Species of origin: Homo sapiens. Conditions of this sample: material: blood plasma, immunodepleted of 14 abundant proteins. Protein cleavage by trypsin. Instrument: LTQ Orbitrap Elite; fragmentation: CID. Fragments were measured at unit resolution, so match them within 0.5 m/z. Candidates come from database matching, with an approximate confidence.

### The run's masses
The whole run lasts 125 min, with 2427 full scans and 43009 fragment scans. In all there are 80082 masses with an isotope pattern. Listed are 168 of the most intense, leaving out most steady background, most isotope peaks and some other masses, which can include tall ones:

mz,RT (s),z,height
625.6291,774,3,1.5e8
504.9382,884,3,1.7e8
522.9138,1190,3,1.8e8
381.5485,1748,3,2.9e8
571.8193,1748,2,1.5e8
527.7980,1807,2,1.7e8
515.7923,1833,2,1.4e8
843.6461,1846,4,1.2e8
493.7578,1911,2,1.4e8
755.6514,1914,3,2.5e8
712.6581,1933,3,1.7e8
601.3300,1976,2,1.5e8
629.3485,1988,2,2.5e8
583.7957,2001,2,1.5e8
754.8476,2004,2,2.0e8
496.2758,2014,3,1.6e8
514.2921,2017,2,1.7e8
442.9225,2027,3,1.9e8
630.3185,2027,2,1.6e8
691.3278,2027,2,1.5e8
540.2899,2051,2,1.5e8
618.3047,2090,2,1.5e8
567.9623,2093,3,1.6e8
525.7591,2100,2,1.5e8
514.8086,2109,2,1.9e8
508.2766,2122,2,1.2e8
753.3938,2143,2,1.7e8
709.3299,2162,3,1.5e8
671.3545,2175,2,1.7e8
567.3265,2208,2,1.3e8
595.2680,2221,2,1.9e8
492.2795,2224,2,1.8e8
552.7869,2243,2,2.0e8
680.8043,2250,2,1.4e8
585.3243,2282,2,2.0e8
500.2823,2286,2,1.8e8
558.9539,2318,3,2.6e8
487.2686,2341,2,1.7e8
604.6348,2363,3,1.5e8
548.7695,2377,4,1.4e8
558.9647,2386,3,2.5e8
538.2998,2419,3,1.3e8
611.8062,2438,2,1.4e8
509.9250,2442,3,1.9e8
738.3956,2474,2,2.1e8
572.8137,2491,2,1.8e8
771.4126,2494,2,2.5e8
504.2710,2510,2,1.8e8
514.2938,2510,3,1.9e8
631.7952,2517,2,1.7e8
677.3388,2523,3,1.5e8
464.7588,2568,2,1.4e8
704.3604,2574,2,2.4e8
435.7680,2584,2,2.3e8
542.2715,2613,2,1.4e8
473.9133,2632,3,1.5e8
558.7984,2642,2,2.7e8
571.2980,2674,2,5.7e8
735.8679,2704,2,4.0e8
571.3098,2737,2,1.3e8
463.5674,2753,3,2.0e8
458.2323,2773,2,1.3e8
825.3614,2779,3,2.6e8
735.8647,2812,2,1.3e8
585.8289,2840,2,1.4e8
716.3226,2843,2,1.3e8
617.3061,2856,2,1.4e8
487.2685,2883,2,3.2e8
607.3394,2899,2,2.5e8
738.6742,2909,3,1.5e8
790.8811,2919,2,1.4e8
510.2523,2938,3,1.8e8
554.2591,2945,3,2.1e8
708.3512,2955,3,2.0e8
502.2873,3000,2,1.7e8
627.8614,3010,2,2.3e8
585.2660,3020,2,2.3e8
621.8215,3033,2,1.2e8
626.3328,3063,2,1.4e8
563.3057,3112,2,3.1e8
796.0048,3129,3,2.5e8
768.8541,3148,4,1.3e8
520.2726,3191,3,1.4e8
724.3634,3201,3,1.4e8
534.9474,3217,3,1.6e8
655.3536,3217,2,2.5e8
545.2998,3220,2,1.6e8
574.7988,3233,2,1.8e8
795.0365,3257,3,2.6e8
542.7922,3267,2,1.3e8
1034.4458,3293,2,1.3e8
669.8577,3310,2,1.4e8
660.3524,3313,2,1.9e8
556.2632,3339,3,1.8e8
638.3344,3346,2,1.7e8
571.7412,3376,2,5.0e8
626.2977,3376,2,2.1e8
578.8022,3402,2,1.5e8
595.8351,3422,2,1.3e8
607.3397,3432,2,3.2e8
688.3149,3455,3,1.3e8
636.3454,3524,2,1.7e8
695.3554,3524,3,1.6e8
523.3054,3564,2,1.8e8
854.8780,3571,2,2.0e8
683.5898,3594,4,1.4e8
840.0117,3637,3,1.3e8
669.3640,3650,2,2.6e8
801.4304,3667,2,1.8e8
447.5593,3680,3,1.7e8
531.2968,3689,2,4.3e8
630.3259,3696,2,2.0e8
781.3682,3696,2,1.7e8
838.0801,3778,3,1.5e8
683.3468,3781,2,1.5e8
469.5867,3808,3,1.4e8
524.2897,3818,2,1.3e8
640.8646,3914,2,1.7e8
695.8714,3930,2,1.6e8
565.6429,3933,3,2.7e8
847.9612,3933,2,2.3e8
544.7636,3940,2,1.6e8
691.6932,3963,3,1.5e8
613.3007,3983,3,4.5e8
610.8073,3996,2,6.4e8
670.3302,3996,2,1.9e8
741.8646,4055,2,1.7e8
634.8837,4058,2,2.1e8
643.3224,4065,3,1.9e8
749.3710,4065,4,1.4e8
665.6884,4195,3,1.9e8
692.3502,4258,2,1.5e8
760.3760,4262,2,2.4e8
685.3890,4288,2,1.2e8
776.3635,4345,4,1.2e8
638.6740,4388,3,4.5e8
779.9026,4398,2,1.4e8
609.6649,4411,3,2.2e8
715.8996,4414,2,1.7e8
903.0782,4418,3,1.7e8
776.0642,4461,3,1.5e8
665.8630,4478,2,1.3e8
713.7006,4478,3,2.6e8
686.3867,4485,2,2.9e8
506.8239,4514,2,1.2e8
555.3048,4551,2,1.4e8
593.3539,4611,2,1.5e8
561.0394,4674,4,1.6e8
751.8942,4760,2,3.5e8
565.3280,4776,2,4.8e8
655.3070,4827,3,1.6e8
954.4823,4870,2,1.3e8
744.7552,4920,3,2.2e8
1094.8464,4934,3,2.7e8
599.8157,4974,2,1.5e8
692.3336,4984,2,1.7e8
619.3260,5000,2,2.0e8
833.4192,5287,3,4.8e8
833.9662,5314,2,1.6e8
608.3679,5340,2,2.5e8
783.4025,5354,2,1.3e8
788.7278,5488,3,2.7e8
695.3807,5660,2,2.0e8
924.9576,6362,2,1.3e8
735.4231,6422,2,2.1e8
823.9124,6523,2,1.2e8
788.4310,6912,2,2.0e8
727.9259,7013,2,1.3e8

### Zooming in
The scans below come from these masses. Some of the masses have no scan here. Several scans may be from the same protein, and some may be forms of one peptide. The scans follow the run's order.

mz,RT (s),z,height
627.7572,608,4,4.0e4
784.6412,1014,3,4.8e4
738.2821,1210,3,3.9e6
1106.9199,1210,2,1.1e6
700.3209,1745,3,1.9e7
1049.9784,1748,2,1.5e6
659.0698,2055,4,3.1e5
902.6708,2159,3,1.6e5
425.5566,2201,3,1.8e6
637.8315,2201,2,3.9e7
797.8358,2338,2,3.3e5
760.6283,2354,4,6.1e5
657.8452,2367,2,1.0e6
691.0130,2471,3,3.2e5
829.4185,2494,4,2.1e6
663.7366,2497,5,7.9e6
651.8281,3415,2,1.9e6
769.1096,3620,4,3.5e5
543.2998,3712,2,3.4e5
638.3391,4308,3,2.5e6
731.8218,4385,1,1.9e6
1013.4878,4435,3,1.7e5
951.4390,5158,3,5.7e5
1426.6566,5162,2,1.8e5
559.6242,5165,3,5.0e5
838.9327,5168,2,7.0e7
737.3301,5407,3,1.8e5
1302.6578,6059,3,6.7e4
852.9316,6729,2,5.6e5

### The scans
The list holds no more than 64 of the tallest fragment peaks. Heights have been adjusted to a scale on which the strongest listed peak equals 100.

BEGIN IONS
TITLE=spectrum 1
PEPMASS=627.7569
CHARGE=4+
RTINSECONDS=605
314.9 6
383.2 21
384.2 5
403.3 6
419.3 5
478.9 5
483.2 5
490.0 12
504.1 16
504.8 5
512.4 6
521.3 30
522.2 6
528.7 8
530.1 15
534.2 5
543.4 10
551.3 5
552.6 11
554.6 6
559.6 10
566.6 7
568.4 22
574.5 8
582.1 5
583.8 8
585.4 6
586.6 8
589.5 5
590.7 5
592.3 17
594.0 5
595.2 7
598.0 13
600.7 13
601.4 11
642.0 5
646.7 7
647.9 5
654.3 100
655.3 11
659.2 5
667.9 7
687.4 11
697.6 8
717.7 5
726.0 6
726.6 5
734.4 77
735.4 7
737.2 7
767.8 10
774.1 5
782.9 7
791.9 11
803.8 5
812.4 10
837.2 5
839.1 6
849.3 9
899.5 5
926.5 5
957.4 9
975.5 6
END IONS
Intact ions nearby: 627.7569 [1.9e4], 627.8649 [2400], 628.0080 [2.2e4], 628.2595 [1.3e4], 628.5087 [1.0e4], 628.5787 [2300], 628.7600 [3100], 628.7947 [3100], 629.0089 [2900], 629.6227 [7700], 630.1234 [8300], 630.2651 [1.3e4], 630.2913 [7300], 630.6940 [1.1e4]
ID: RLLC(+57.02)N(-17.03)GDNDC(+57.02)GDQSDEANC(+57.02)RR
Confidence: possible
Not ruled out: RLLC(+57.02)NGDN(-17.03)DC(+57.02)GDQSDEANC(+57.02)RR (unlikely)
Identified fragments, taking the likeliest candidate:
| m/z | ion |
|---|---|
| 654.3 | y11 2+ |
| 734.4 | y12 2+ |
| 521.3 | b9 2+ |
| 568.4 | y9 2+ |
| 383.2 | b3 |
| 592.3 | b10-H2O 2+ |
| 490.0 | y12 3+ |
| 791.9 | y13 2+ |
| 601.4 | b10 2+ |
| 687.4 | b12 2+ |
| 543.4 | b4 |
| 812.4 | b7 |
| 849.3 | y14 2+ |
| 926.5 | b8 |
| 384.2 | b3 isotope |

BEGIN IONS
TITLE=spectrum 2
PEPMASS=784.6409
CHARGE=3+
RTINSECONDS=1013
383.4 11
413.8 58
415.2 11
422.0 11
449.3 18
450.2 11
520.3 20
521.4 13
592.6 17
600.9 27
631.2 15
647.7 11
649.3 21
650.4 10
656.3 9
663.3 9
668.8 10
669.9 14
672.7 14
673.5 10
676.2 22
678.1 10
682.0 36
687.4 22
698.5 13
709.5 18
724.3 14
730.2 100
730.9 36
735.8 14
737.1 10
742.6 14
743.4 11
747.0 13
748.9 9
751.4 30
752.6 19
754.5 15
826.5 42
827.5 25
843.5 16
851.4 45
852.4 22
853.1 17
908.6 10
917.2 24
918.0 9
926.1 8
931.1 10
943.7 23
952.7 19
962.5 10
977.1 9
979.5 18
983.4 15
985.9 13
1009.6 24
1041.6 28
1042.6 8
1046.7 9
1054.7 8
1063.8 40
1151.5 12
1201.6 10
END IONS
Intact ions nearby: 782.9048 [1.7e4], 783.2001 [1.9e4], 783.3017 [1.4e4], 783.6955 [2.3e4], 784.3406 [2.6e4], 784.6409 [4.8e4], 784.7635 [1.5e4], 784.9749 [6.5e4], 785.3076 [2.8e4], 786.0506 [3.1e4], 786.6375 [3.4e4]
ID: RLLC(+57.02)NGDN(-17.03)DC(+57.02)GDQSDEANC(+57.02)R
Confidence: possible
Not ruled out: RLLC(+57.02)N(-17.03)GDNDC(+57.02)GDQSDEANC(+57.02)R (unlikely)
Identified fragments, taking the likeliest candidate:
| m/z | ion |
|---|---|
| 851.4 | y7 |
| 751.4 | b13 2+ |
| 1041.6 | b9 |
| 1009.6 | b18 2+ |
| 687.4 | b12 2+ |
| 649.3 | y5 |
| 520.3 | y4 |
| 952.7 | b17 2+ |
| 449.3 | y3 |
| 979.5 | y8 |
| 843.5 | b15-H2O 2+ |
| 1151.5 | y10 |
| 383.4 | b3 |
| 650.4 | y5 isotope |
| 1201.6 | b10 |
| 656.3 | y11 2+ |
| 1042.6 | b9 isotope |

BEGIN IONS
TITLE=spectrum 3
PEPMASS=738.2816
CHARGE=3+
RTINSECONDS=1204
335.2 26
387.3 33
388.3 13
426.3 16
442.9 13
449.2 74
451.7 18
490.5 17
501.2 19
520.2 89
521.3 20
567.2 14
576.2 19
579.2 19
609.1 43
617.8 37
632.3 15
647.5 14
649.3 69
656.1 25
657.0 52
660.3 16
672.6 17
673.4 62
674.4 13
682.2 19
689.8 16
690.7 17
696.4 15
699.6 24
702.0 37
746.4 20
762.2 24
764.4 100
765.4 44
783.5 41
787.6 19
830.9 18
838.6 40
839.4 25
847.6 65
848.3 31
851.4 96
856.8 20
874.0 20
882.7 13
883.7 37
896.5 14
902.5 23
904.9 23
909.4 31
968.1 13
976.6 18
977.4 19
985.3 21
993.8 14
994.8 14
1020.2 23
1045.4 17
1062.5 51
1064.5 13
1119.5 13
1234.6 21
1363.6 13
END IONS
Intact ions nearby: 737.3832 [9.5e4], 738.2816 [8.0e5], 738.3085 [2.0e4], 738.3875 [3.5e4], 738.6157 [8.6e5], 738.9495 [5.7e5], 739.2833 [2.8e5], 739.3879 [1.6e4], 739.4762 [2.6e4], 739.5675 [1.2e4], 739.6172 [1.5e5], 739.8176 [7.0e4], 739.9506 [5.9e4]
ID: LLC(+57.02)NGDNDC(+57.02)GDQSDEANC(+57.02)R
Confidence: confident
Identified fragments:
| m/z | ion |
|---|---|
| 764.4 | y6 |
| 851.4 | y7 |
| 520.2 | y4 |
| 449.2 | y3 |
| 649.3 | y5 |
| 847.6 | b15 2+ |
| 673.4 | b6 |
| 1062.5 | b9 |
| 765.4 | y6 isotope |
| 838.6 | b15-H2O 2+ |
| 617.8 | b11 2+ |
| 387.3 | b3 |
| 335.2 | y2 |
| 902.5 | b8 |
| 904.9 | y16-H2O 2+ |
| 1020.2 | b18 2+ |
| 1234.6 | b11 |
| 856.8 | y15 2+ |
| 874.0 | b16-H2O 2+ |
| 521.3 | y4 isotope |
| 501.2 | b4 |
| 576.2 | y10 2+ |
| 426.3 | y7 2+ |
| 632.3 | y5-NH3 |
| 993.8 | y17 2+ |
| 567.2 | y10-H2O 2+ |
| 674.4 | b6 isotope |
| 1119.5 | b10 |

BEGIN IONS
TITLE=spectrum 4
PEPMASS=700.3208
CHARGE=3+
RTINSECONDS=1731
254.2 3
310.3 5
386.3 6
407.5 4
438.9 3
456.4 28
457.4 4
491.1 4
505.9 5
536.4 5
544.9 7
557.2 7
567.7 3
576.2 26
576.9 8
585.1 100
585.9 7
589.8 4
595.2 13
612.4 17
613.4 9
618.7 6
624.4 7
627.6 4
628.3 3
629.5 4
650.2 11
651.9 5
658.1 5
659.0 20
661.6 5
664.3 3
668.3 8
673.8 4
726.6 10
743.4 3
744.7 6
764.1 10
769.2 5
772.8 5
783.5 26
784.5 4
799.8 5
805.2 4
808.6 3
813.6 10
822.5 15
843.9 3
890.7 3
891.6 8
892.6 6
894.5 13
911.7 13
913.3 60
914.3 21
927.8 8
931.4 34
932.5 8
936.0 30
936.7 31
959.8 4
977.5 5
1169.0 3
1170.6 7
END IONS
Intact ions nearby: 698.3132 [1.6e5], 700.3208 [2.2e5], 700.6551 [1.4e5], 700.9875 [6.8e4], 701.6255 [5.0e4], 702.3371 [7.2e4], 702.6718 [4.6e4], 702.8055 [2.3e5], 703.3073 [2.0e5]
ID: EVSSC(+57.02)HC(+57.02)APC(+57.02)QGNGVPVLK
Confidence: confident
Identified fragments:
| m/z | ion |
|---|---|
| 585.1 | y11 2+ |
| 931.4 | b8 |
| 936.0 | y17 2+ |
| 456.4 | y4 |
| 783.5 | y8 |
| 659.0 | b11 2+ |
| 612.4 | y6 |
| 822.5 | b15 2+ |
| 911.7 | y9 or b17-H2O 2+ |
| 813.6 | b15-H2O 2+ |
| 764.1 | b14-H2O 2+ |
| 726.6 | y7 |
| 932.5 | b8 isotope |
| 536.4 | y10 2+ |
| 772.8 | b14 2+ |
| 457.4 | y4 isotope |
| 784.5 | y8 isotope |

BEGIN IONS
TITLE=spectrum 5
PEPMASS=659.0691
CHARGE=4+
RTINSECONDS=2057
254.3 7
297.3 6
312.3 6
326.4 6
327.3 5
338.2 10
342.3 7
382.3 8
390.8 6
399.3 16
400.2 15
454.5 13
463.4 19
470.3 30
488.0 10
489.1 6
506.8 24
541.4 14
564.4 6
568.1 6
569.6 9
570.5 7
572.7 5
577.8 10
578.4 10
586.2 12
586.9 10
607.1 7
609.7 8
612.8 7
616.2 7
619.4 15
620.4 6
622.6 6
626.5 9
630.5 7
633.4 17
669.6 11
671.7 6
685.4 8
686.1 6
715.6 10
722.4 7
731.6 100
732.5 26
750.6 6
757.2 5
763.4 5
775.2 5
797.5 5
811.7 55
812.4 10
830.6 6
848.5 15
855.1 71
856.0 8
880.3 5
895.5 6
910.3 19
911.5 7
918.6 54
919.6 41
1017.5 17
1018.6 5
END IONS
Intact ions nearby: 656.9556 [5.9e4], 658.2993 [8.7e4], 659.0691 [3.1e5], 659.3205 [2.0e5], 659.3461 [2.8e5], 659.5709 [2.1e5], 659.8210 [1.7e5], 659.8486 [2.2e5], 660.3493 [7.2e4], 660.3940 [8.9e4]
ID: RPTVSQQQSC(+57.02)PTC(+57.02)STSLLNGHFK
Confidence: confident
Identified fragments:
| m/z | ion |
|---|---|
| 731.6 | y13 2+ |
| 855.1 | y15 2+ |
| 811.7 | y14 2+ |
| 918.6 | y16 2+ |
| 910.3 | y16-H2O 2+ |
| 463.4 | b8 2+ |
| 541.4 | b5 |
| 454.5 | b4 |
| 669.6 | b6 |
| 715.6 | y6 |
| 586.9 | b10 2+ |
| 338.2 | b3-NH3 |
| 626.5 | b11-H2O 2+ |
| 254.3 | b2 |
| 686.1 | b12 2+ |
| 797.5 | b7 |

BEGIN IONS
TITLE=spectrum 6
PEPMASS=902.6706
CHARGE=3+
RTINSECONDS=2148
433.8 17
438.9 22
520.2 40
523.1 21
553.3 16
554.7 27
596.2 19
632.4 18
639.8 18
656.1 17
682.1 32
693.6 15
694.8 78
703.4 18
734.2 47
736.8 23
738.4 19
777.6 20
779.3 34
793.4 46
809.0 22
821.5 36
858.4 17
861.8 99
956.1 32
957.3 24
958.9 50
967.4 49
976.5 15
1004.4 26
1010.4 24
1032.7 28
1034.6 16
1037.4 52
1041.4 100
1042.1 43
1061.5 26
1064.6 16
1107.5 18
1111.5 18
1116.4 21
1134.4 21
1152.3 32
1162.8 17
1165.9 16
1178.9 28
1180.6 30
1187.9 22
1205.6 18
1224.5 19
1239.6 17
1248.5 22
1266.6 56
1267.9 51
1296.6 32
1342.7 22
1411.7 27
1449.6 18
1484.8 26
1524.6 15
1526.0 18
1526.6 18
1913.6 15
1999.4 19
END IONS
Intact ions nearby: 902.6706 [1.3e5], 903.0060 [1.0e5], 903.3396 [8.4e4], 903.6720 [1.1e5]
ID: HLVC(+57.02)N(-17.03)GDQDC(+57.02)LDGSDEDDC(+57.02)EDVR
Confidence: possible
Not ruled out: HLVC(+57.02)NGDQ(-17.03)DC(+57.02)LDGSDEDDC(+57.02)EDVR (unlikely)
Identified fragments, taking the likeliest candidate:
| m/z | ion |
|---|---|
| 1266.6 | b22 2+ |
| 1037.4 | y8 |
| 734.2 | b13 2+ |
| 793.4 | y6 |
| 779.3 | b7 |
| 1152.3 | y9 |
| 1296.6 | y11 |
| 1178.9 | y20 2+ |
| 1411.7 | y12 |
| 1004.4 | b9-H2O |
| 1134.4 | y9-H2O |
| 1449.6 | b13-H2O |
| 1239.6 | y10 |
| 1913.6 | b17 |
| 1524.6 | y13 |

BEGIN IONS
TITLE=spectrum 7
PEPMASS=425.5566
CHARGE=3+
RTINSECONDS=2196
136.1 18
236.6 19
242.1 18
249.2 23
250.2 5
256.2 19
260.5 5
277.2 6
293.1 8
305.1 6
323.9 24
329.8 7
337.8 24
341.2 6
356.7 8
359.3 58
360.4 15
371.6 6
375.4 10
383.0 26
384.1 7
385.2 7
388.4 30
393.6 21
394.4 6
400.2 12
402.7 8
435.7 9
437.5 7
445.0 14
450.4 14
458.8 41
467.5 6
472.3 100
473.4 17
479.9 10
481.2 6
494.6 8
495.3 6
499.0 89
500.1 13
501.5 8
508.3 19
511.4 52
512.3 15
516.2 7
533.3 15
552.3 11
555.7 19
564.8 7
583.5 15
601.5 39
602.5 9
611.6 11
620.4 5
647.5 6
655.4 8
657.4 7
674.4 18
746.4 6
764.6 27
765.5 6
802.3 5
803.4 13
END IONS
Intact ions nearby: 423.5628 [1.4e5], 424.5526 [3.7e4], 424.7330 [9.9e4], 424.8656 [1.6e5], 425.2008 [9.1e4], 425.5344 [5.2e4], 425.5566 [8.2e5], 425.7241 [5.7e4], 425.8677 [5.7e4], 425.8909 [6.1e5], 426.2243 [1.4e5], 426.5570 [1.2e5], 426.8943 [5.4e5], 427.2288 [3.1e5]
ID: NHMQYEIVIK
Confidence: confident
Identified fragments:
| m/z | ion |
|---|---|
| 472.3 | y4 |
| 359.3 | y3 |
| 511.4 | b4 |
| 458.8 | b7 2+ |
| 601.5 | y5 |
| 764.6 | y6 |
| 383.0 | y6 2+ or b3 |
| 337.8 | b5 2+ |
| 508.3 | b8 2+ |
| 256.2 | b4 2+ |
| 674.4 | b5 |
| 136.1 | immonium Y |
| 473.4 | y4 isotope |
| 360.4 | y3 isotope |
| 803.4 | b6 |
| 602.5 | y5 isotope |
| 564.8 | b9 2+ |
| 765.5 | y6 isotope |

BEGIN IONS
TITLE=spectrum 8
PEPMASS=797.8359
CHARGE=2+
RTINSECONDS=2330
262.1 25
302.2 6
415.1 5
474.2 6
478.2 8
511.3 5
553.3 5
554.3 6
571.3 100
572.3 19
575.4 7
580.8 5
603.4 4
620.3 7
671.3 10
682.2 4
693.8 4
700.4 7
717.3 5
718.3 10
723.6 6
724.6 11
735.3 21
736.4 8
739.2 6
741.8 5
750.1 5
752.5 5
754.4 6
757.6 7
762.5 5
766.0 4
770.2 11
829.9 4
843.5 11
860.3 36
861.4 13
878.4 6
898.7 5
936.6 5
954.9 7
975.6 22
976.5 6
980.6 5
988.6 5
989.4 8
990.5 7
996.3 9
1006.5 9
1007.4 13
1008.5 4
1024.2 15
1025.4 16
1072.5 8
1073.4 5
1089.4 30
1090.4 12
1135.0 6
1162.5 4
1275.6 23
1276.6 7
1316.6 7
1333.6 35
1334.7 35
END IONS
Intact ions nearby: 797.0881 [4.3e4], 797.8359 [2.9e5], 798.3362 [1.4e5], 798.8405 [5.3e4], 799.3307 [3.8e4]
ID: (+27.99)-KYWNDC(+57.02)EPPDSR
Confidence: probable
Identified fragments:
| m/z | ion |
|---|---|
| 571.3 | y5 |
| 860.3 | y7 |
| 1334.7 | b10 isotope |
| 1333.6 | b10 |
| 1089.4 | y9 |
| 262.1 | y2 |
| 1275.6 | y10 |
| 735.3 | b5 |
| 572.3 | y5 isotope |
| 1024.2 | b7 |
| 1007.4 | b7-NH3 |
| 861.4 | y7 isotope |
| 1090.4 | y9 isotope |
| 718.3 | b5-NH3 |
| 1006.5 | b7-H2O |
| 996.3 | a7 |
| 736.4 | b5 isotope |
| 478.2 | a3 |
| 620.3 | b4 |
| 700.4 | y6 |
| 1316.6 | b10-NH3 |
| 1276.6 | y10 isotope |
| 302.2 | b2-H2O |
| 878.4 | b6-NH3 |
| 474.2 | y4 |
| 717.3 | b5-H2O |
| 553.3 | y5-H2O |
| 682.2 | y6-H2O |
| 1008.5 | b7-NH3 isotope |

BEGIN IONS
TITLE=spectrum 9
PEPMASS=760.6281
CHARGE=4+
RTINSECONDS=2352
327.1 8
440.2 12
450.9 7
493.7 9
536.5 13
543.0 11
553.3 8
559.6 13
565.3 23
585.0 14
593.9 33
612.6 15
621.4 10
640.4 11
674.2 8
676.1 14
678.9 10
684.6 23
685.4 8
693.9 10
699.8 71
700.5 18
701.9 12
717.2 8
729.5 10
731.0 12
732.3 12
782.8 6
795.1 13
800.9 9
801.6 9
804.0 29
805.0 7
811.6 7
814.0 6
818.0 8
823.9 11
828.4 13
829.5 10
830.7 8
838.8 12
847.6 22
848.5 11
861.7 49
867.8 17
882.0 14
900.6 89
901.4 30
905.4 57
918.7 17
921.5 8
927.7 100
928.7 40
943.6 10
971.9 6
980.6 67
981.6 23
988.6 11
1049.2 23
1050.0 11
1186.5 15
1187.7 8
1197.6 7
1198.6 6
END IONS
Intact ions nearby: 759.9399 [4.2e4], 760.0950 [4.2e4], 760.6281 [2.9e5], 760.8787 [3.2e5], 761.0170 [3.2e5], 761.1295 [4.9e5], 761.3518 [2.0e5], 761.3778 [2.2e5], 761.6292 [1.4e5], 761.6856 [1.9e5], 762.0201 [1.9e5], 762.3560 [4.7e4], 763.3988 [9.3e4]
ID: KGHVLFRPTVSQQQSC(+57.02)PTC(+57.02)STSLLNGH
Confidence: confident
Identified fragments:
| m/z | ion |
|---|---|
| 927.7 | b16 2+ |
| 900.6 | y16-H2O 2+ or y24-H2O 3+ |
| 905.4 | b24 3+ |
| 593.9 | y11 2+ |
| 804.0 | b14 2+ |
| 847.6 | b15 2+ |
| 1186.5 | y11 |
| 676.1 | b12 2+ |
| 828.4 | y8 |
| 731.0 | b13-H2O 2+ |
| 440.2 | y4 |
| 640.4 | y6 |
| 988.6 | y9 |
| 800.9 | b21 3+ |
| 553.3 | y5 |
| 327.1 | y3 |
| 717.2 | y13 2+ |
| 674.2 | y12 2+ |
| 811.6 | y8-NH3 |

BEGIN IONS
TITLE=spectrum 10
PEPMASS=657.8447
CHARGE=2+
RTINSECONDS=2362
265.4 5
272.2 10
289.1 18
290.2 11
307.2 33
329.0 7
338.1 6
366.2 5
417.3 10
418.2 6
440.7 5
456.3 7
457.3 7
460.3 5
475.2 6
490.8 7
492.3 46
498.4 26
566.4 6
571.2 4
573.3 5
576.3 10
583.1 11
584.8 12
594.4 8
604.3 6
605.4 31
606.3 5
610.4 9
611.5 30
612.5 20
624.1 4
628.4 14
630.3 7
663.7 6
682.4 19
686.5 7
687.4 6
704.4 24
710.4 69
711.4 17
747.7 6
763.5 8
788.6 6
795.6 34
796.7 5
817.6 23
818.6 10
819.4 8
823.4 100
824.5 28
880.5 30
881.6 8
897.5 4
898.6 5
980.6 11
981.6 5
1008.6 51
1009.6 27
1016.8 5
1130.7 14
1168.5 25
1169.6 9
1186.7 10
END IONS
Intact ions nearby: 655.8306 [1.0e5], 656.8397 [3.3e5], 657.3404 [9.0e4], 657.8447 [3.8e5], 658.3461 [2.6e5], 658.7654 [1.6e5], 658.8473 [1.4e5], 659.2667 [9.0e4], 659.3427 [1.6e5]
ID: (+27.99)-RPSEIVIGQC(+57.02)K
Confidence: probable
Identified fragments:
| m/z | ion |
|---|---|
| 823.4 | b7 |
| 710.4 | b6 |
| 1008.6 | b9 |
| 492.3 | y4 |
| 307.2 | y2 |
| 605.4 | y5 |
| 880.5 | b8 |
| 611.5 | b5 |
| 824.5 | b7 isotope |
| 1009.6 | b9 isotope |
| 498.4 | b4 |
| 1168.5 | b10 |
| 704.4 | y6 |
| 817.6 | y7 |
| 682.4 | a6 |
| 289.1 | y2-H2O |
| 711.4 | b6 isotope |
| 1130.7 | y10 |
| 980.6 | a9 |
| 417.3 | y3-H2O |
| 818.6 | y7 isotope |
| 1169.6 | b10 isotope |
| 594.4 | b5-NH3 |
| 881.6 | b8 isotope |
| 686.5 | y6-H2O |
| 475.2 | y4-NH3 |
| 265.4 | b2-NH3 |
| 606.3 | y5 isotope |

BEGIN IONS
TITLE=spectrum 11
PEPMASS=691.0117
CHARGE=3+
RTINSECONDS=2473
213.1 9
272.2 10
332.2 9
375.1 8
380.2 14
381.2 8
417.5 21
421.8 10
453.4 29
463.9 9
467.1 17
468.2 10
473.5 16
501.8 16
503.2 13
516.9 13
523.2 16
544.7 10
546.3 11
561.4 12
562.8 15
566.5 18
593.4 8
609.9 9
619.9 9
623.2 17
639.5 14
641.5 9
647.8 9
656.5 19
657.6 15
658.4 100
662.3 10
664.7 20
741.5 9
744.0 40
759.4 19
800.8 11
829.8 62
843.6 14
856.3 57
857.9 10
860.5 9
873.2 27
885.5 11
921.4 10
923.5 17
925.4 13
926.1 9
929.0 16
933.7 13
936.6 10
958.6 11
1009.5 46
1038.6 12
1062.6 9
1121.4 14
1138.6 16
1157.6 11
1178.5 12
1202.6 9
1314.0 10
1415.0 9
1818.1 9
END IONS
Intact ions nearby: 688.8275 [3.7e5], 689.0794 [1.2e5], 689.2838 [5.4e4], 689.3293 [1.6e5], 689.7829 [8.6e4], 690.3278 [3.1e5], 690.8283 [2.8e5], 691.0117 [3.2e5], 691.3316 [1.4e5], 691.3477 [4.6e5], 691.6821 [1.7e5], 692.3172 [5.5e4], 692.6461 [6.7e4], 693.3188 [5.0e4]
ID: (+27.99)-FRKPYNVESYTPQTQGK
Confidence: unlikely
Not ruled out: FRK(+27.99)PYNVESYTPQTQGK (unlikely)
Identified fragments, taking the likeliest candidate:
| m/z | ion |
|---|---|
| 658.4 | y6 |
| 1009.5 | y9 |
| 759.4 | y7 |
| 566.5 | b9-H2O 2+ |
| 1138.6 | y10 |
| 380.2 | y7 2+ |
| 933.7 | b7 |
| 561.4 | y5 |
| 1062.6 | b8 |
| 647.8 | b10-H2O 2+ |
| 332.2 | y3 or b2 |
| 741.5 | y7-H2O |

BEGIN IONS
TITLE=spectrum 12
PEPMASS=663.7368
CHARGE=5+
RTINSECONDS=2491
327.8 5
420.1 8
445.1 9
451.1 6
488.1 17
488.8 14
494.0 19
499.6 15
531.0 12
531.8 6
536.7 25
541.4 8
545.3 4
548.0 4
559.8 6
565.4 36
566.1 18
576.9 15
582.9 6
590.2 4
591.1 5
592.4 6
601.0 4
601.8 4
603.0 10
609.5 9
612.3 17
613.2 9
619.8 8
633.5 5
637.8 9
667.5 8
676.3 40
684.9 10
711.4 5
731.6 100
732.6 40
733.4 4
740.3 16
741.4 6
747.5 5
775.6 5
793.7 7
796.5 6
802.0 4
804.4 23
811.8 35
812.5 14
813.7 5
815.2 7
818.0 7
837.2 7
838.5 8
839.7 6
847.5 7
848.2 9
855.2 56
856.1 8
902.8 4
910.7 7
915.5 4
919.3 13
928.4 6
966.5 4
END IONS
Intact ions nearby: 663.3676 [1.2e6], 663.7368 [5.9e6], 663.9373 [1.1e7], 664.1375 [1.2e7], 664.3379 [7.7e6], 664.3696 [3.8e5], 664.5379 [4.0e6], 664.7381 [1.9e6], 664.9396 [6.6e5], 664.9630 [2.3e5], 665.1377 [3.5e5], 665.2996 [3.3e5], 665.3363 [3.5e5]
Against scan 9, this peptide measures about 275.16 Da heavier. The peaks in common include scan 9's b12 2+, b14 2+ and b15 2+. Moved by the same mass, divided by the ion's charge: scan 9's y6 to 915.5 (y8 here), y11 2+ to 731.6 (y13 2+ here), y12 2+ to 811.8 (y14 2+ here), y13 2+ to 855.2 (y15 2+ here).
ID: KGHVLFRPTVSQQQSC(+57.02)PTC(+57.02)STSLLNGHFK
Confidence: probable
Identified fragments:
| m/z | ion |
|---|---|
| 731.6 | y13 2+ |
| 855.2 | y15 2+ |
| 676.3 | b12 2+ |
| 565.4 | b15 3+ |
| 811.8 | y14 2+ |
| 536.7 | b14 3+ |
| 804.4 | b14 2+ |
| 488.1 | y4 |
| 684.9 | b18 3+ |
| 541.4 | y14 3+ |
| 838.5 | b7 |
| 847.5 | b15 2+ |
| 915.5 | y8 |

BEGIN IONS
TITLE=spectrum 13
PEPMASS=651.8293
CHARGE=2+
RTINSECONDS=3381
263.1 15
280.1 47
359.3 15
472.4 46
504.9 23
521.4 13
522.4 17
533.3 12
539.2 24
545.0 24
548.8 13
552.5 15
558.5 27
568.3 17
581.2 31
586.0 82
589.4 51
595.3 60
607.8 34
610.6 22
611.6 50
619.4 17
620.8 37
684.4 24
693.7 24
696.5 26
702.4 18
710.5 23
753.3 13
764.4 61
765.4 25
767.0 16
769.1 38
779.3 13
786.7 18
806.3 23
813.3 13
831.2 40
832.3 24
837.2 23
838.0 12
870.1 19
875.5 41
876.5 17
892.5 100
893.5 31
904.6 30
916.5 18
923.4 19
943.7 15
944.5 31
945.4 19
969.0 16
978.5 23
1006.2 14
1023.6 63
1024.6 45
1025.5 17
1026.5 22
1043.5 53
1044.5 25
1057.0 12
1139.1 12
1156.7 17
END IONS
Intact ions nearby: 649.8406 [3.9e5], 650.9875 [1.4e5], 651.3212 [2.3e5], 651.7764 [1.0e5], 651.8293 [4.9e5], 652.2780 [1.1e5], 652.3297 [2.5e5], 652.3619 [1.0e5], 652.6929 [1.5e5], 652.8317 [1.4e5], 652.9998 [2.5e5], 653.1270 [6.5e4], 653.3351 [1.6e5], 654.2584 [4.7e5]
Relative to scan 7, this peptide measures about 28.00 Da heavier. Shared peaks include that scan's y3, y4 and y6. Moved by the same mass: scan 7's b4 to 539.2, b5 to 702.4, b6 to 831.2.
ID: (+27.99)-NHMQYEIVIK
Confidence: likely
Identified fragments:
| m/z | ion |
|---|---|
| 892.5 | y7 |
| 1023.6 | y8 |
| 764.4 | y6 |
| 1043.5 | b8 |
| 280.1 | b2 |
| 472.4 | y4 |
| 1024.6 | y8 isotope |
| 831.2 | b6 |
| 893.5 | y7 isotope |
| 581.2 | y9 2+ |
| 944.5 | b7 |
| 765.4 | y6 isotope |
| 1044.5 | b8 isotope |
| 832.3 | b6 isotope |
| 539.2 | b4 |
| 1026.5 | b8-NH3 |
| 945.4 | b7 isotope |
| 702.4 | b5 |
| 1156.7 | b9 |
| 359.3 | y3 |
| 263.1 | b2-NH3 |
| 813.3 | b6-H2O |

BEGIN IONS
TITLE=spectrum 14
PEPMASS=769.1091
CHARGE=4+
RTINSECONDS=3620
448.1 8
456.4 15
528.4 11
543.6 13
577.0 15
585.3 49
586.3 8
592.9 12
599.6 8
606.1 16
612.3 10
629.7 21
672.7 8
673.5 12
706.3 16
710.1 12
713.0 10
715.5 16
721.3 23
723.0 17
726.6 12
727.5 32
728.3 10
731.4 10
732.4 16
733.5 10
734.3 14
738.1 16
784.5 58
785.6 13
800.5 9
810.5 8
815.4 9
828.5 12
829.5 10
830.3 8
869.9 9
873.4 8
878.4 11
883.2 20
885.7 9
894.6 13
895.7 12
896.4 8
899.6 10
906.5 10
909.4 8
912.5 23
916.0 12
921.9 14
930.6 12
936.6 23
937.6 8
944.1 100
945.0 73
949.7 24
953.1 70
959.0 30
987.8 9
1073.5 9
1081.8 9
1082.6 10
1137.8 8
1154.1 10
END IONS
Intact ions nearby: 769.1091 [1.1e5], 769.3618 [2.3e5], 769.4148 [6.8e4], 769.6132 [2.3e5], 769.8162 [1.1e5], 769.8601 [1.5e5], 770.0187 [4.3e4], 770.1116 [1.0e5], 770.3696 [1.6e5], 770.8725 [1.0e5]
ID: QALEEFQKEVSSC(+57.02)HC(+57.02)APC(+57.02)QGN(+0.98)GVPVLK
Confidence: probable
Identified fragments:
| m/z | ion |
|---|---|
| 944.1 | b16-H2O 2+ |
| 953.1 | b16 2+ |
| 784.5 | y8 |
| 585.3 | y11 2+ |
| 727.5 | y7 |
| 912.5 | y9 |
| 936.6 | y17 2+ |
| 456.4 | y4 |
| 894.6 | y9-H2O |
| 785.6 | y8 isotope |
| 828.5 | b7-H2O or b14-H2O 2+ |
| 728.3 | y7 isotope |
| 1081.8 | b18 2+ |
| 873.4 | b23 3+ |

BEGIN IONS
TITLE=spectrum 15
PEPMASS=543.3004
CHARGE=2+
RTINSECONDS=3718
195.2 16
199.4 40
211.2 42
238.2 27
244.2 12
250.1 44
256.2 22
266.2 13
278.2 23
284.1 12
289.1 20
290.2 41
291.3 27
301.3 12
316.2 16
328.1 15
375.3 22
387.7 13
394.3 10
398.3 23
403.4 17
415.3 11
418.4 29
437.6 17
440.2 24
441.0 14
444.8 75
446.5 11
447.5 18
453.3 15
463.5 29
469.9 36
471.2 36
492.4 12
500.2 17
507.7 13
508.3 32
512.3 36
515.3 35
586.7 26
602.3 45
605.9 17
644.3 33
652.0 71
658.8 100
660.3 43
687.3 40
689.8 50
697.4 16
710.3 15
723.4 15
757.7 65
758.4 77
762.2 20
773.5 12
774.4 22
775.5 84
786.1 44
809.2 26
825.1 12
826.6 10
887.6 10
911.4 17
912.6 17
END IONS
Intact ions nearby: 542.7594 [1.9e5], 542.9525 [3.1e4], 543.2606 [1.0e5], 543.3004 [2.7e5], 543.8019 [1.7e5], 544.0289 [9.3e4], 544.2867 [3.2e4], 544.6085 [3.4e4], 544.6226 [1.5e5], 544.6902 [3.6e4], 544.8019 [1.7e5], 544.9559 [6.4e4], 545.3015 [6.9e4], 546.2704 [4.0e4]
ID: (+27.99)-GILNEIKDR
Confidence: unlikely
Identified fragments:
| m/z | ion |
|---|---|
| 660.3 | y5 |
| 290.2 | y2 |
| 199.4 | b2 |
| 418.4 | y3 |
| 774.4 | y6 |
| 911.4 | b8 |
| 887.6 | y7 |

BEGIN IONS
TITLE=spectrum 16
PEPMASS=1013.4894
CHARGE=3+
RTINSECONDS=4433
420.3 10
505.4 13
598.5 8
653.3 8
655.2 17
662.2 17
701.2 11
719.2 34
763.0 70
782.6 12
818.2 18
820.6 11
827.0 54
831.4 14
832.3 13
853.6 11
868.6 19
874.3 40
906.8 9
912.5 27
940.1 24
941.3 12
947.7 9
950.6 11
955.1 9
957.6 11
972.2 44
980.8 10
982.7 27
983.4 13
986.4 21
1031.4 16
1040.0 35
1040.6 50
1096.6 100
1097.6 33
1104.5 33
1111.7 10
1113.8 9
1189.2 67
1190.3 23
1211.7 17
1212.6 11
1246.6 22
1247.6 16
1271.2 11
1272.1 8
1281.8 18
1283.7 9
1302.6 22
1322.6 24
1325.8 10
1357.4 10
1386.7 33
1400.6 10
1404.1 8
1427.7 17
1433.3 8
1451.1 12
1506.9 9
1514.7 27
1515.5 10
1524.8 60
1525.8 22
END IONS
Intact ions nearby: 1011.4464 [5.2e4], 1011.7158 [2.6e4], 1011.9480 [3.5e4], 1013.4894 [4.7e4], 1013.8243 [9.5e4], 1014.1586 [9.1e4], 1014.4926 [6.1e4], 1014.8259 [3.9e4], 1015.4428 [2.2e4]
ID: (+27.99)-GM(+15.99)ADQDGLKPTIDKPSEDSPPLEMLGPR
Confidence: probable
Identified fragments:
| m/z | ion |
|---|---|
| 1096.6 | y10 |
| 763.0 | y14 2+ |
| 1189.2 | y22 2+ |
| 1524.8 | y14 |
| 827.0 | y15 2+ |
| 972.2 | b18 2+ |
| 874.3 | y24 3+ |
| 1040.0 | y19 2+ |
| 719.2 | b7 |
| 1097.6 | y10 isotope |
| 1386.7 | b13 |
| 1104.5 | y20 2+ |
| 1514.7 | b14 |
| 912.5 | y8 |
| 982.7 | y18-H2O 2+ |
| 1525.8 | y14 isotope |
| 1246.6 | y23 2+ |
| 818.2 | y15-H2O 2+ |
| 1427.7 | y13 |
| 1211.7 | y11 |
| 662.2 | b6 |
| 505.4 | y9 2+ |
| 701.2 | b7-H2O |
| 1212.6 | y11 isotope |

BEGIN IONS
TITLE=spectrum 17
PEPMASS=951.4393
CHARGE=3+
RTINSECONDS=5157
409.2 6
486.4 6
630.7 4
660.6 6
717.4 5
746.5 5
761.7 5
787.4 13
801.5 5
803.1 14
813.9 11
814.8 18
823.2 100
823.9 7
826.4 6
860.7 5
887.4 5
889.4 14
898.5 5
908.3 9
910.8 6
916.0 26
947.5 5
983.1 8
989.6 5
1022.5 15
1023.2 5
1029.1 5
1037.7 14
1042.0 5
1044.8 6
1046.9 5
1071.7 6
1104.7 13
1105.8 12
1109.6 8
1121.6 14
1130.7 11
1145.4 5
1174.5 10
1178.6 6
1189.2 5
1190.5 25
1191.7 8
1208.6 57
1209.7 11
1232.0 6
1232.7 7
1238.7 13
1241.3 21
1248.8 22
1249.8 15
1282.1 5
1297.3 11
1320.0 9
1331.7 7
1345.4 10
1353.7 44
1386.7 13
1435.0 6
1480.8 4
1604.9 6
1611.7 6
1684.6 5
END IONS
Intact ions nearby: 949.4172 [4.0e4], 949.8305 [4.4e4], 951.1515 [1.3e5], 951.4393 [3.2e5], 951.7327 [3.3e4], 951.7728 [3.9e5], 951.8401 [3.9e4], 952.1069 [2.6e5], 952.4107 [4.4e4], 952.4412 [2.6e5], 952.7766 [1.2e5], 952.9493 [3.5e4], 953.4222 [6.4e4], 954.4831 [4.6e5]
ID: LTYTNWNEGEPNNAGSDEDC(+57.02)VLLLK
Confidence: confident
Identified fragments:
| m/z | ion |
|---|---|
| 823.2 | y15 2+ |
| 1208.6 | b10 |
| 1353.7 | b24 2+ |
| 916.0 | y17 2+ |
| 1190.5 | b10-H2O |
| 1248.8 | y11 |
| 1022.5 | b8 |
| 1249.8 | y11 isotope |
| 803.1 | b14 2+ |
| 1037.7 | y19 2+ |
| 1121.6 | y20-H2O 2+ |
| 1104.7 | y9 |
| 1297.3 | b23 2+ |
| 1130.7 | y20 2+ |
| 1209.7 | b10 isotope |
| 1320.0 | y23 2+ or y12 |
| 486.4 | y4 |
| 1604.9 | b14 |
| 1178.6 | y21-H2O 2+ |
| 660.6 | y12 2+ |
| 860.7 | y7 |
| 717.4 | y13 2+ |
| 989.6 | y8 |
| 887.4 | y16 2+ |

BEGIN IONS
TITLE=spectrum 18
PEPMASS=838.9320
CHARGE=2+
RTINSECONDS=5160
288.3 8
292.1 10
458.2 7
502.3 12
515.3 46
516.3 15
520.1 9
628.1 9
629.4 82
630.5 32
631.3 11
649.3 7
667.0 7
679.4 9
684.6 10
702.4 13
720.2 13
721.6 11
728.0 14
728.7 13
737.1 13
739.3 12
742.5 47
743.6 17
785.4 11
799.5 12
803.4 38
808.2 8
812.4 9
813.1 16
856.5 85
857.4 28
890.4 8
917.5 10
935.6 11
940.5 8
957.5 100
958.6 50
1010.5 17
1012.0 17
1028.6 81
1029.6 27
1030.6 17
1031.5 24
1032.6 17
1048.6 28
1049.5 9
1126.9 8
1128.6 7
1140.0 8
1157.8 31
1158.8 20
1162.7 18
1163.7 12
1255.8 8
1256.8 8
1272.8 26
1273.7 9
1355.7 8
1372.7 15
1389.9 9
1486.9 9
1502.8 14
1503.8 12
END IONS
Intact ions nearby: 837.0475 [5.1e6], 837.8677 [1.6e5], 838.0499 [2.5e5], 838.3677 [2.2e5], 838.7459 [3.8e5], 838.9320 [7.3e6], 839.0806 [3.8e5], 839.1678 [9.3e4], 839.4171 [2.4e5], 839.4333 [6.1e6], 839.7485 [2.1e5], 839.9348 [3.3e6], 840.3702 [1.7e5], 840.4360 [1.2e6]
ID: GFSLDEATNLNGGLLR
Confidence: confident
Identified fragments:
| m/z | ion |
|---|---|
| 957.5 | y9 |
| 856.5 | y8 |
| 629.4 | y6 |
| 1028.6 | y10 |
| 958.6 | y9 isotope |
| 742.5 | y7 |
| 515.3 | y5 |
| 803.4 | b8-H2O |
| 630.5 | y6 isotope |
| 1157.8 | y11 |
| 857.4 | y8 isotope |
| 1048.6 | b10 |
| 1029.6 | y10 isotope |
| 1272.8 | y12 |
| 1031.5 | b10-NH3 |
| 1158.8 | y11 isotope |
| 1162.7 | b11 |
| 1032.6 | b10-NH3 isotope |
| 743.6 | y7 isotope |
| 1372.7 | b14-NH3 |
| 516.3 | y5 isotope |
| 1502.8 | b15 |
| 737.1 | y14 2+ |
| 720.2 | b7 |
| 702.4 | b7-H2O |
| 1163.7 | b11 isotope |
| 502.3 | b5-H2O |
| 1503.8 | b15 isotope |
| 935.6 | b9 |
| 292.1 | b3 |
| 917.5 | b9-H2O |
| 1049.5 | b10 isotope |
| 1273.7 | y12 isotope |
| 520.1 | b5 |
| 288.3 | y2 |
| 940.5 | y9-NH3 |
| 649.3 | b6 |
| 458.2 | y4 |

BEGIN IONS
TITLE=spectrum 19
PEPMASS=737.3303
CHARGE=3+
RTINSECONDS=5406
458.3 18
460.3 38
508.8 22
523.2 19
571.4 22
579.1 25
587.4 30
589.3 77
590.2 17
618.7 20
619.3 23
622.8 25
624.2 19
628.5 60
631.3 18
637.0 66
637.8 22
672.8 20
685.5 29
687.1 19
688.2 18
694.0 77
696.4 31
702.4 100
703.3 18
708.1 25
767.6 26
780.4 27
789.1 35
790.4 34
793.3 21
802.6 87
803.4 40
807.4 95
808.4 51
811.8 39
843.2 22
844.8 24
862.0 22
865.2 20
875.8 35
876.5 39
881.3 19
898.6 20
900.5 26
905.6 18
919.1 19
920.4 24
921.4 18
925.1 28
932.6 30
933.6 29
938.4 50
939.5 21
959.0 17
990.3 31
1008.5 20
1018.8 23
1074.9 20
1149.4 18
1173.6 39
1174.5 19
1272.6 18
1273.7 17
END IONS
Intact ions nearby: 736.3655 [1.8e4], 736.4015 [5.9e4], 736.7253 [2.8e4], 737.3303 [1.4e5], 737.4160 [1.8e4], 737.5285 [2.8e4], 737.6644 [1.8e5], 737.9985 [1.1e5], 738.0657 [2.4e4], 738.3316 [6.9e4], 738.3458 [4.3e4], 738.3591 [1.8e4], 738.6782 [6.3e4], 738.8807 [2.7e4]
ID: GHNVDFNFLEVMSMENNGR
Confidence: confident
Identified fragments:
| m/z | ion |
|---|---|
| 702.4 | b12 2+ |
| 807.4 | y7 |
| 802.6 | b14-H2O 2+ |
| 589.3 | y5 |
| 637.0 | b11 2+ |
| 808.4 | y7 isotope |
| 938.4 | y8 |
| 1173.6 | b10 |
| 811.8 | b14 2+ |
| 460.3 | y4 |
| 875.8 | b15 2+ |
| 990.3 | b17 2+ |
| 587.4 | b10 2+ |
| 844.8 | y14 2+ |
| 1018.8 | b18 2+ |
| 939.5 | y8 isotope |
| 1008.5 | y17 2+ |
| 1174.5 | b10 isotope |
| 523.2 | b5 or b9 2+ |
| 1272.6 | b11 |
| 590.2 | y5 isotope |
| 1273.7 | b11 isotope |

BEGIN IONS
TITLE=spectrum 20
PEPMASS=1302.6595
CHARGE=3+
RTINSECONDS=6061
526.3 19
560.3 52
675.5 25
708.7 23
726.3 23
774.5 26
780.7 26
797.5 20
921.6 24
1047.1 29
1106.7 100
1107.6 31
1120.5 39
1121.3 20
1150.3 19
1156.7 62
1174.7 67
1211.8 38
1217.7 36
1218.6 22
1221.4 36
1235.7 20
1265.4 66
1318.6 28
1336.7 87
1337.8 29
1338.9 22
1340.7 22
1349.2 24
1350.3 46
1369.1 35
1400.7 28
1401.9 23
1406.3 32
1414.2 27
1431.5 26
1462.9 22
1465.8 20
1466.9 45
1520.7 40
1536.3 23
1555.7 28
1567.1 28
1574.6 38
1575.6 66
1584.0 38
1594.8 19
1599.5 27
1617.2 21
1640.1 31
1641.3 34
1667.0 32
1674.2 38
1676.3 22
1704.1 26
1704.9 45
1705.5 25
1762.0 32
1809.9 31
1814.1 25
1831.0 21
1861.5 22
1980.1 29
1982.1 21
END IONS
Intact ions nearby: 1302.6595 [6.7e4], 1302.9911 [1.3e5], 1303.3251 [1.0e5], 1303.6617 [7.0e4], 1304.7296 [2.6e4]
ID: NAAENGAIQNLIKEEAFLGITDEKTEGQFVDLTGNR
Confidence: confident
Identified fragments:
| m/z | ion |
|---|---|
| 1106.7 | y10 |
| 1336.7 | y12 |
| 1174.7 | y32 3+ |
| 560.3 | y5 |
| 1466.9 | b14 |
| 1120.5 | y20 2+ |
| 1674.2 | b31 2+ |
| 1217.7 | y33 3+ or y11-H2O |
| 1667.0 | b16 |
| 1107.6 | y10 isotope |
| 1640.1 | y29 2+ |
| 1809.9 | y16 |
| 1980.1 | y18 |
| 1047.1 | y19 2+ |
| 1567.1 | b29 2+ |
| 1400.7 | b26 2+ |
| 774.5 | y7 |
| 1704.1 | y31 2+ |
| 675.5 | y6 |
| 1814.1 | b17 |
| 921.6 | y8 |
| 1349.2 | y24 2+ |
| 797.5 | y14 2+ |
| 1235.7 | y11 |

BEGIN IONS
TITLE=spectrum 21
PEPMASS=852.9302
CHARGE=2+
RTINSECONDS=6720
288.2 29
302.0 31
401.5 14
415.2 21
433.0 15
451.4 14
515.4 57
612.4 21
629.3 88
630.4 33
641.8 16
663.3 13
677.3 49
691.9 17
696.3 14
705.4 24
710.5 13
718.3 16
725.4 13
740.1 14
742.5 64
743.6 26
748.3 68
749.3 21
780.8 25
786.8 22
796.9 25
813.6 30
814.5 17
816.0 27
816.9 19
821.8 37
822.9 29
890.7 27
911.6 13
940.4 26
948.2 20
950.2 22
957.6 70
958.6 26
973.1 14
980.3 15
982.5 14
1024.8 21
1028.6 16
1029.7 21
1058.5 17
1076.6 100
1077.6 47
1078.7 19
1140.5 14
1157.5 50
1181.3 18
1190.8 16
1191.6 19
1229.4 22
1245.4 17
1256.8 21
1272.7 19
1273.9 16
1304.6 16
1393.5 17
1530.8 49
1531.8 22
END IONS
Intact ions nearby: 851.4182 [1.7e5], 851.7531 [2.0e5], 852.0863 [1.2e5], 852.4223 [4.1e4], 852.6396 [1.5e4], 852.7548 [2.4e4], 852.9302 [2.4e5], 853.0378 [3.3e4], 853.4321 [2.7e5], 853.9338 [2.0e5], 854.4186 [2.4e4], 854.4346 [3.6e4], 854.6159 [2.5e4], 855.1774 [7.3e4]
Against scan 18, the neutral mass is about 28.00 Da heavier. Recurring here: that scan's y2, y5, y6, y7, y9, y10, y11 and y12. Moved by the same mass: scan 18's b6 to 677.3, b7 to 748.3, b10 to 1076.6, b15 to 1530.8.
ID: (+27.99)-GFSLDEATNLNGGLLR
Confidence: probable
Identified fragments:
| m/z | ion |
|---|---|
| 1076.6 | b10 |
| 629.3 | y6 |
| 957.6 | y9 |
| 748.3 | b7 |
| 742.5 | y7 |
| 515.4 | y5 |
| 1157.5 | y11 |
| 677.3 | b6 |
| 1530.8 | b15 |
| 1077.6 | b10 isotope |
| 630.4 | y6 isotope |
| 302.0 | b3-H2O |
| 288.2 | y2 |
| 958.6 | y9 isotope |
| 743.6 | y7 isotope |
| 1531.8 | b15 isotope |
| 749.3 | b7 isotope |
| 612.4 | y6-NH3 |
| 415.2 | b4-H2O |
| 1272.7 | y12 |
| 1058.5 | b10-H2O |
| 1304.6 | b13 |
| 1028.6 | y10 |
| 725.4 | y7-NH3 |

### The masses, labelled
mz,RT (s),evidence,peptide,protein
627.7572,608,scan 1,RLLC(+57.02)N(-17.03)GDNDC(+57.02)GDQSDEANC(+57.02)RR (uncertain),"C8B, if the peptide is right"
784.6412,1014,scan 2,RLLC(+57.02)NGDN(-17.03)DC(+57.02)GDQSDEANC(+57.02)R (uncertain),"C8B, if the peptide is right"
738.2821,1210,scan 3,LLC(+57.02)NGDNDC(+57.02)GDQSDEANC(+57.02)R,C8B
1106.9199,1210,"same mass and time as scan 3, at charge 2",LLC(+57.02)NGDNDC(+57.02)GDQSDEANC(+57.02)R,C8B
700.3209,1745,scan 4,EVSSC(+57.02)HC(+57.02)APC(+57.02)QGNGVPVLK,C8B
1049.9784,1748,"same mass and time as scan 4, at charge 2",EVSSC(+57.02)HC(+57.02)APC(+57.02)QGNGVPVLK,C8B
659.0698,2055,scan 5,RPTVSQQQSC(+57.02)PTC(+57.02)STSLLNGHFK,ITIH1
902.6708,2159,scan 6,HLVC(+57.02)N(-17.03)GDQDC(+57.02)LDGSDEDDC(+57.02)EDVR (uncertain),"C8A, if the peptide is right"
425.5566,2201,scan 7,NHMQYEIVIK,ITIH1
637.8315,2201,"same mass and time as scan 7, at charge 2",NHMQYEIVIK,ITIH1
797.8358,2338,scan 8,(+27.99)-KYWNDC(+57.02)EPPDSR,HRG
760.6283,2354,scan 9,KGHVLFRPTVSQQQSC(+57.02)PTC(+57.02)STSLLNGH,ITIH1
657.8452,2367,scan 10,(+27.99)-RPSEIVIGQC(+57.02)K,HRG
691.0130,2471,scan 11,(+27.99)-FRKPYNVESYTPQTQGK (only a guess),"C8B, if the peptide is right"
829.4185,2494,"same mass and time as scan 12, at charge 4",KGHVLFRPTVSQQQSC(+57.02)PTC(+57.02)STSLLNGHFK,ITIH1
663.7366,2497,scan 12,KGHVLFRPTVSQQQSC(+57.02)PTC(+57.02)STSLLNGHFK,ITIH1
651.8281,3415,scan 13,(+27.99)-NHMQYEIVIK (uncertain),"ITIH1, if the peptide is right"
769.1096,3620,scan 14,QALEEFQKEVSSC(+57.02)HC(+57.02)APC(+57.02)QGN(+0.98)GVPVLK,C8B
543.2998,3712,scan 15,(+27.99)-GILNEIKDR (only a guess),"C8B, if the peptide is right"
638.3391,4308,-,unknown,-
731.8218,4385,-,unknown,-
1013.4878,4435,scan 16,(+27.99)-GM(+15.99)ADQDGLKPTIDKPSEDSPPLEMLGPR,ITIH1
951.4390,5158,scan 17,LTYTNWNEGEPNNAGSDEDC(+57.02)VLLLK,MBL2
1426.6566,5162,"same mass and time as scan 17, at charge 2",LTYTNWNEGEPNNAGSDEDC(+57.02)VLLLK,MBL2
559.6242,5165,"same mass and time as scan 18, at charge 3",GFSLDEATNLNGGLLR,ITIH1
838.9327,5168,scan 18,GFSLDEATNLNGGLLR,ITIH1
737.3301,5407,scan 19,GHNVDFNFLEVMSMENNGR,ITIH1
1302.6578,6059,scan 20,NAAENGAIQNLIKEEAFLGITDEKTEGQFVDLTGNR,MBL2
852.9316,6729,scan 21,(+27.99)-GFSLDEATNLNGGLLR,ITIH1

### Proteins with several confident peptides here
- Scans 3, 4 and 14: 3 peptides of Complement component C8 beta chain (C8B, P07358). These scans cover residues 138-156 and 491-517 of its 591 residues. Scans 1, 2, 11 and 15 may belong here too.
- Scans 5, 7, 9, 12, 16, 18, 19 and 21: 7 peptides of Inter-alpha-trypsin inhibitor heavy chain H1 (ITIH1, P19827). These scans cover residues 171-180, 229-257, 361-376, 436-454 and 613-640 of its 911 residues. Scan 13 may belong here too.
- Scans 8 and 10: 2 peptides of Histidine-rich glycoprotein (HRG, P04196). These scans cover residues 84-106 of its 525 residues.
- Scans 17 and 20: 2 peptides of Mannose-binding protein C (MBL2, P11226). These scans cover residues 167-227 of its 248 residues.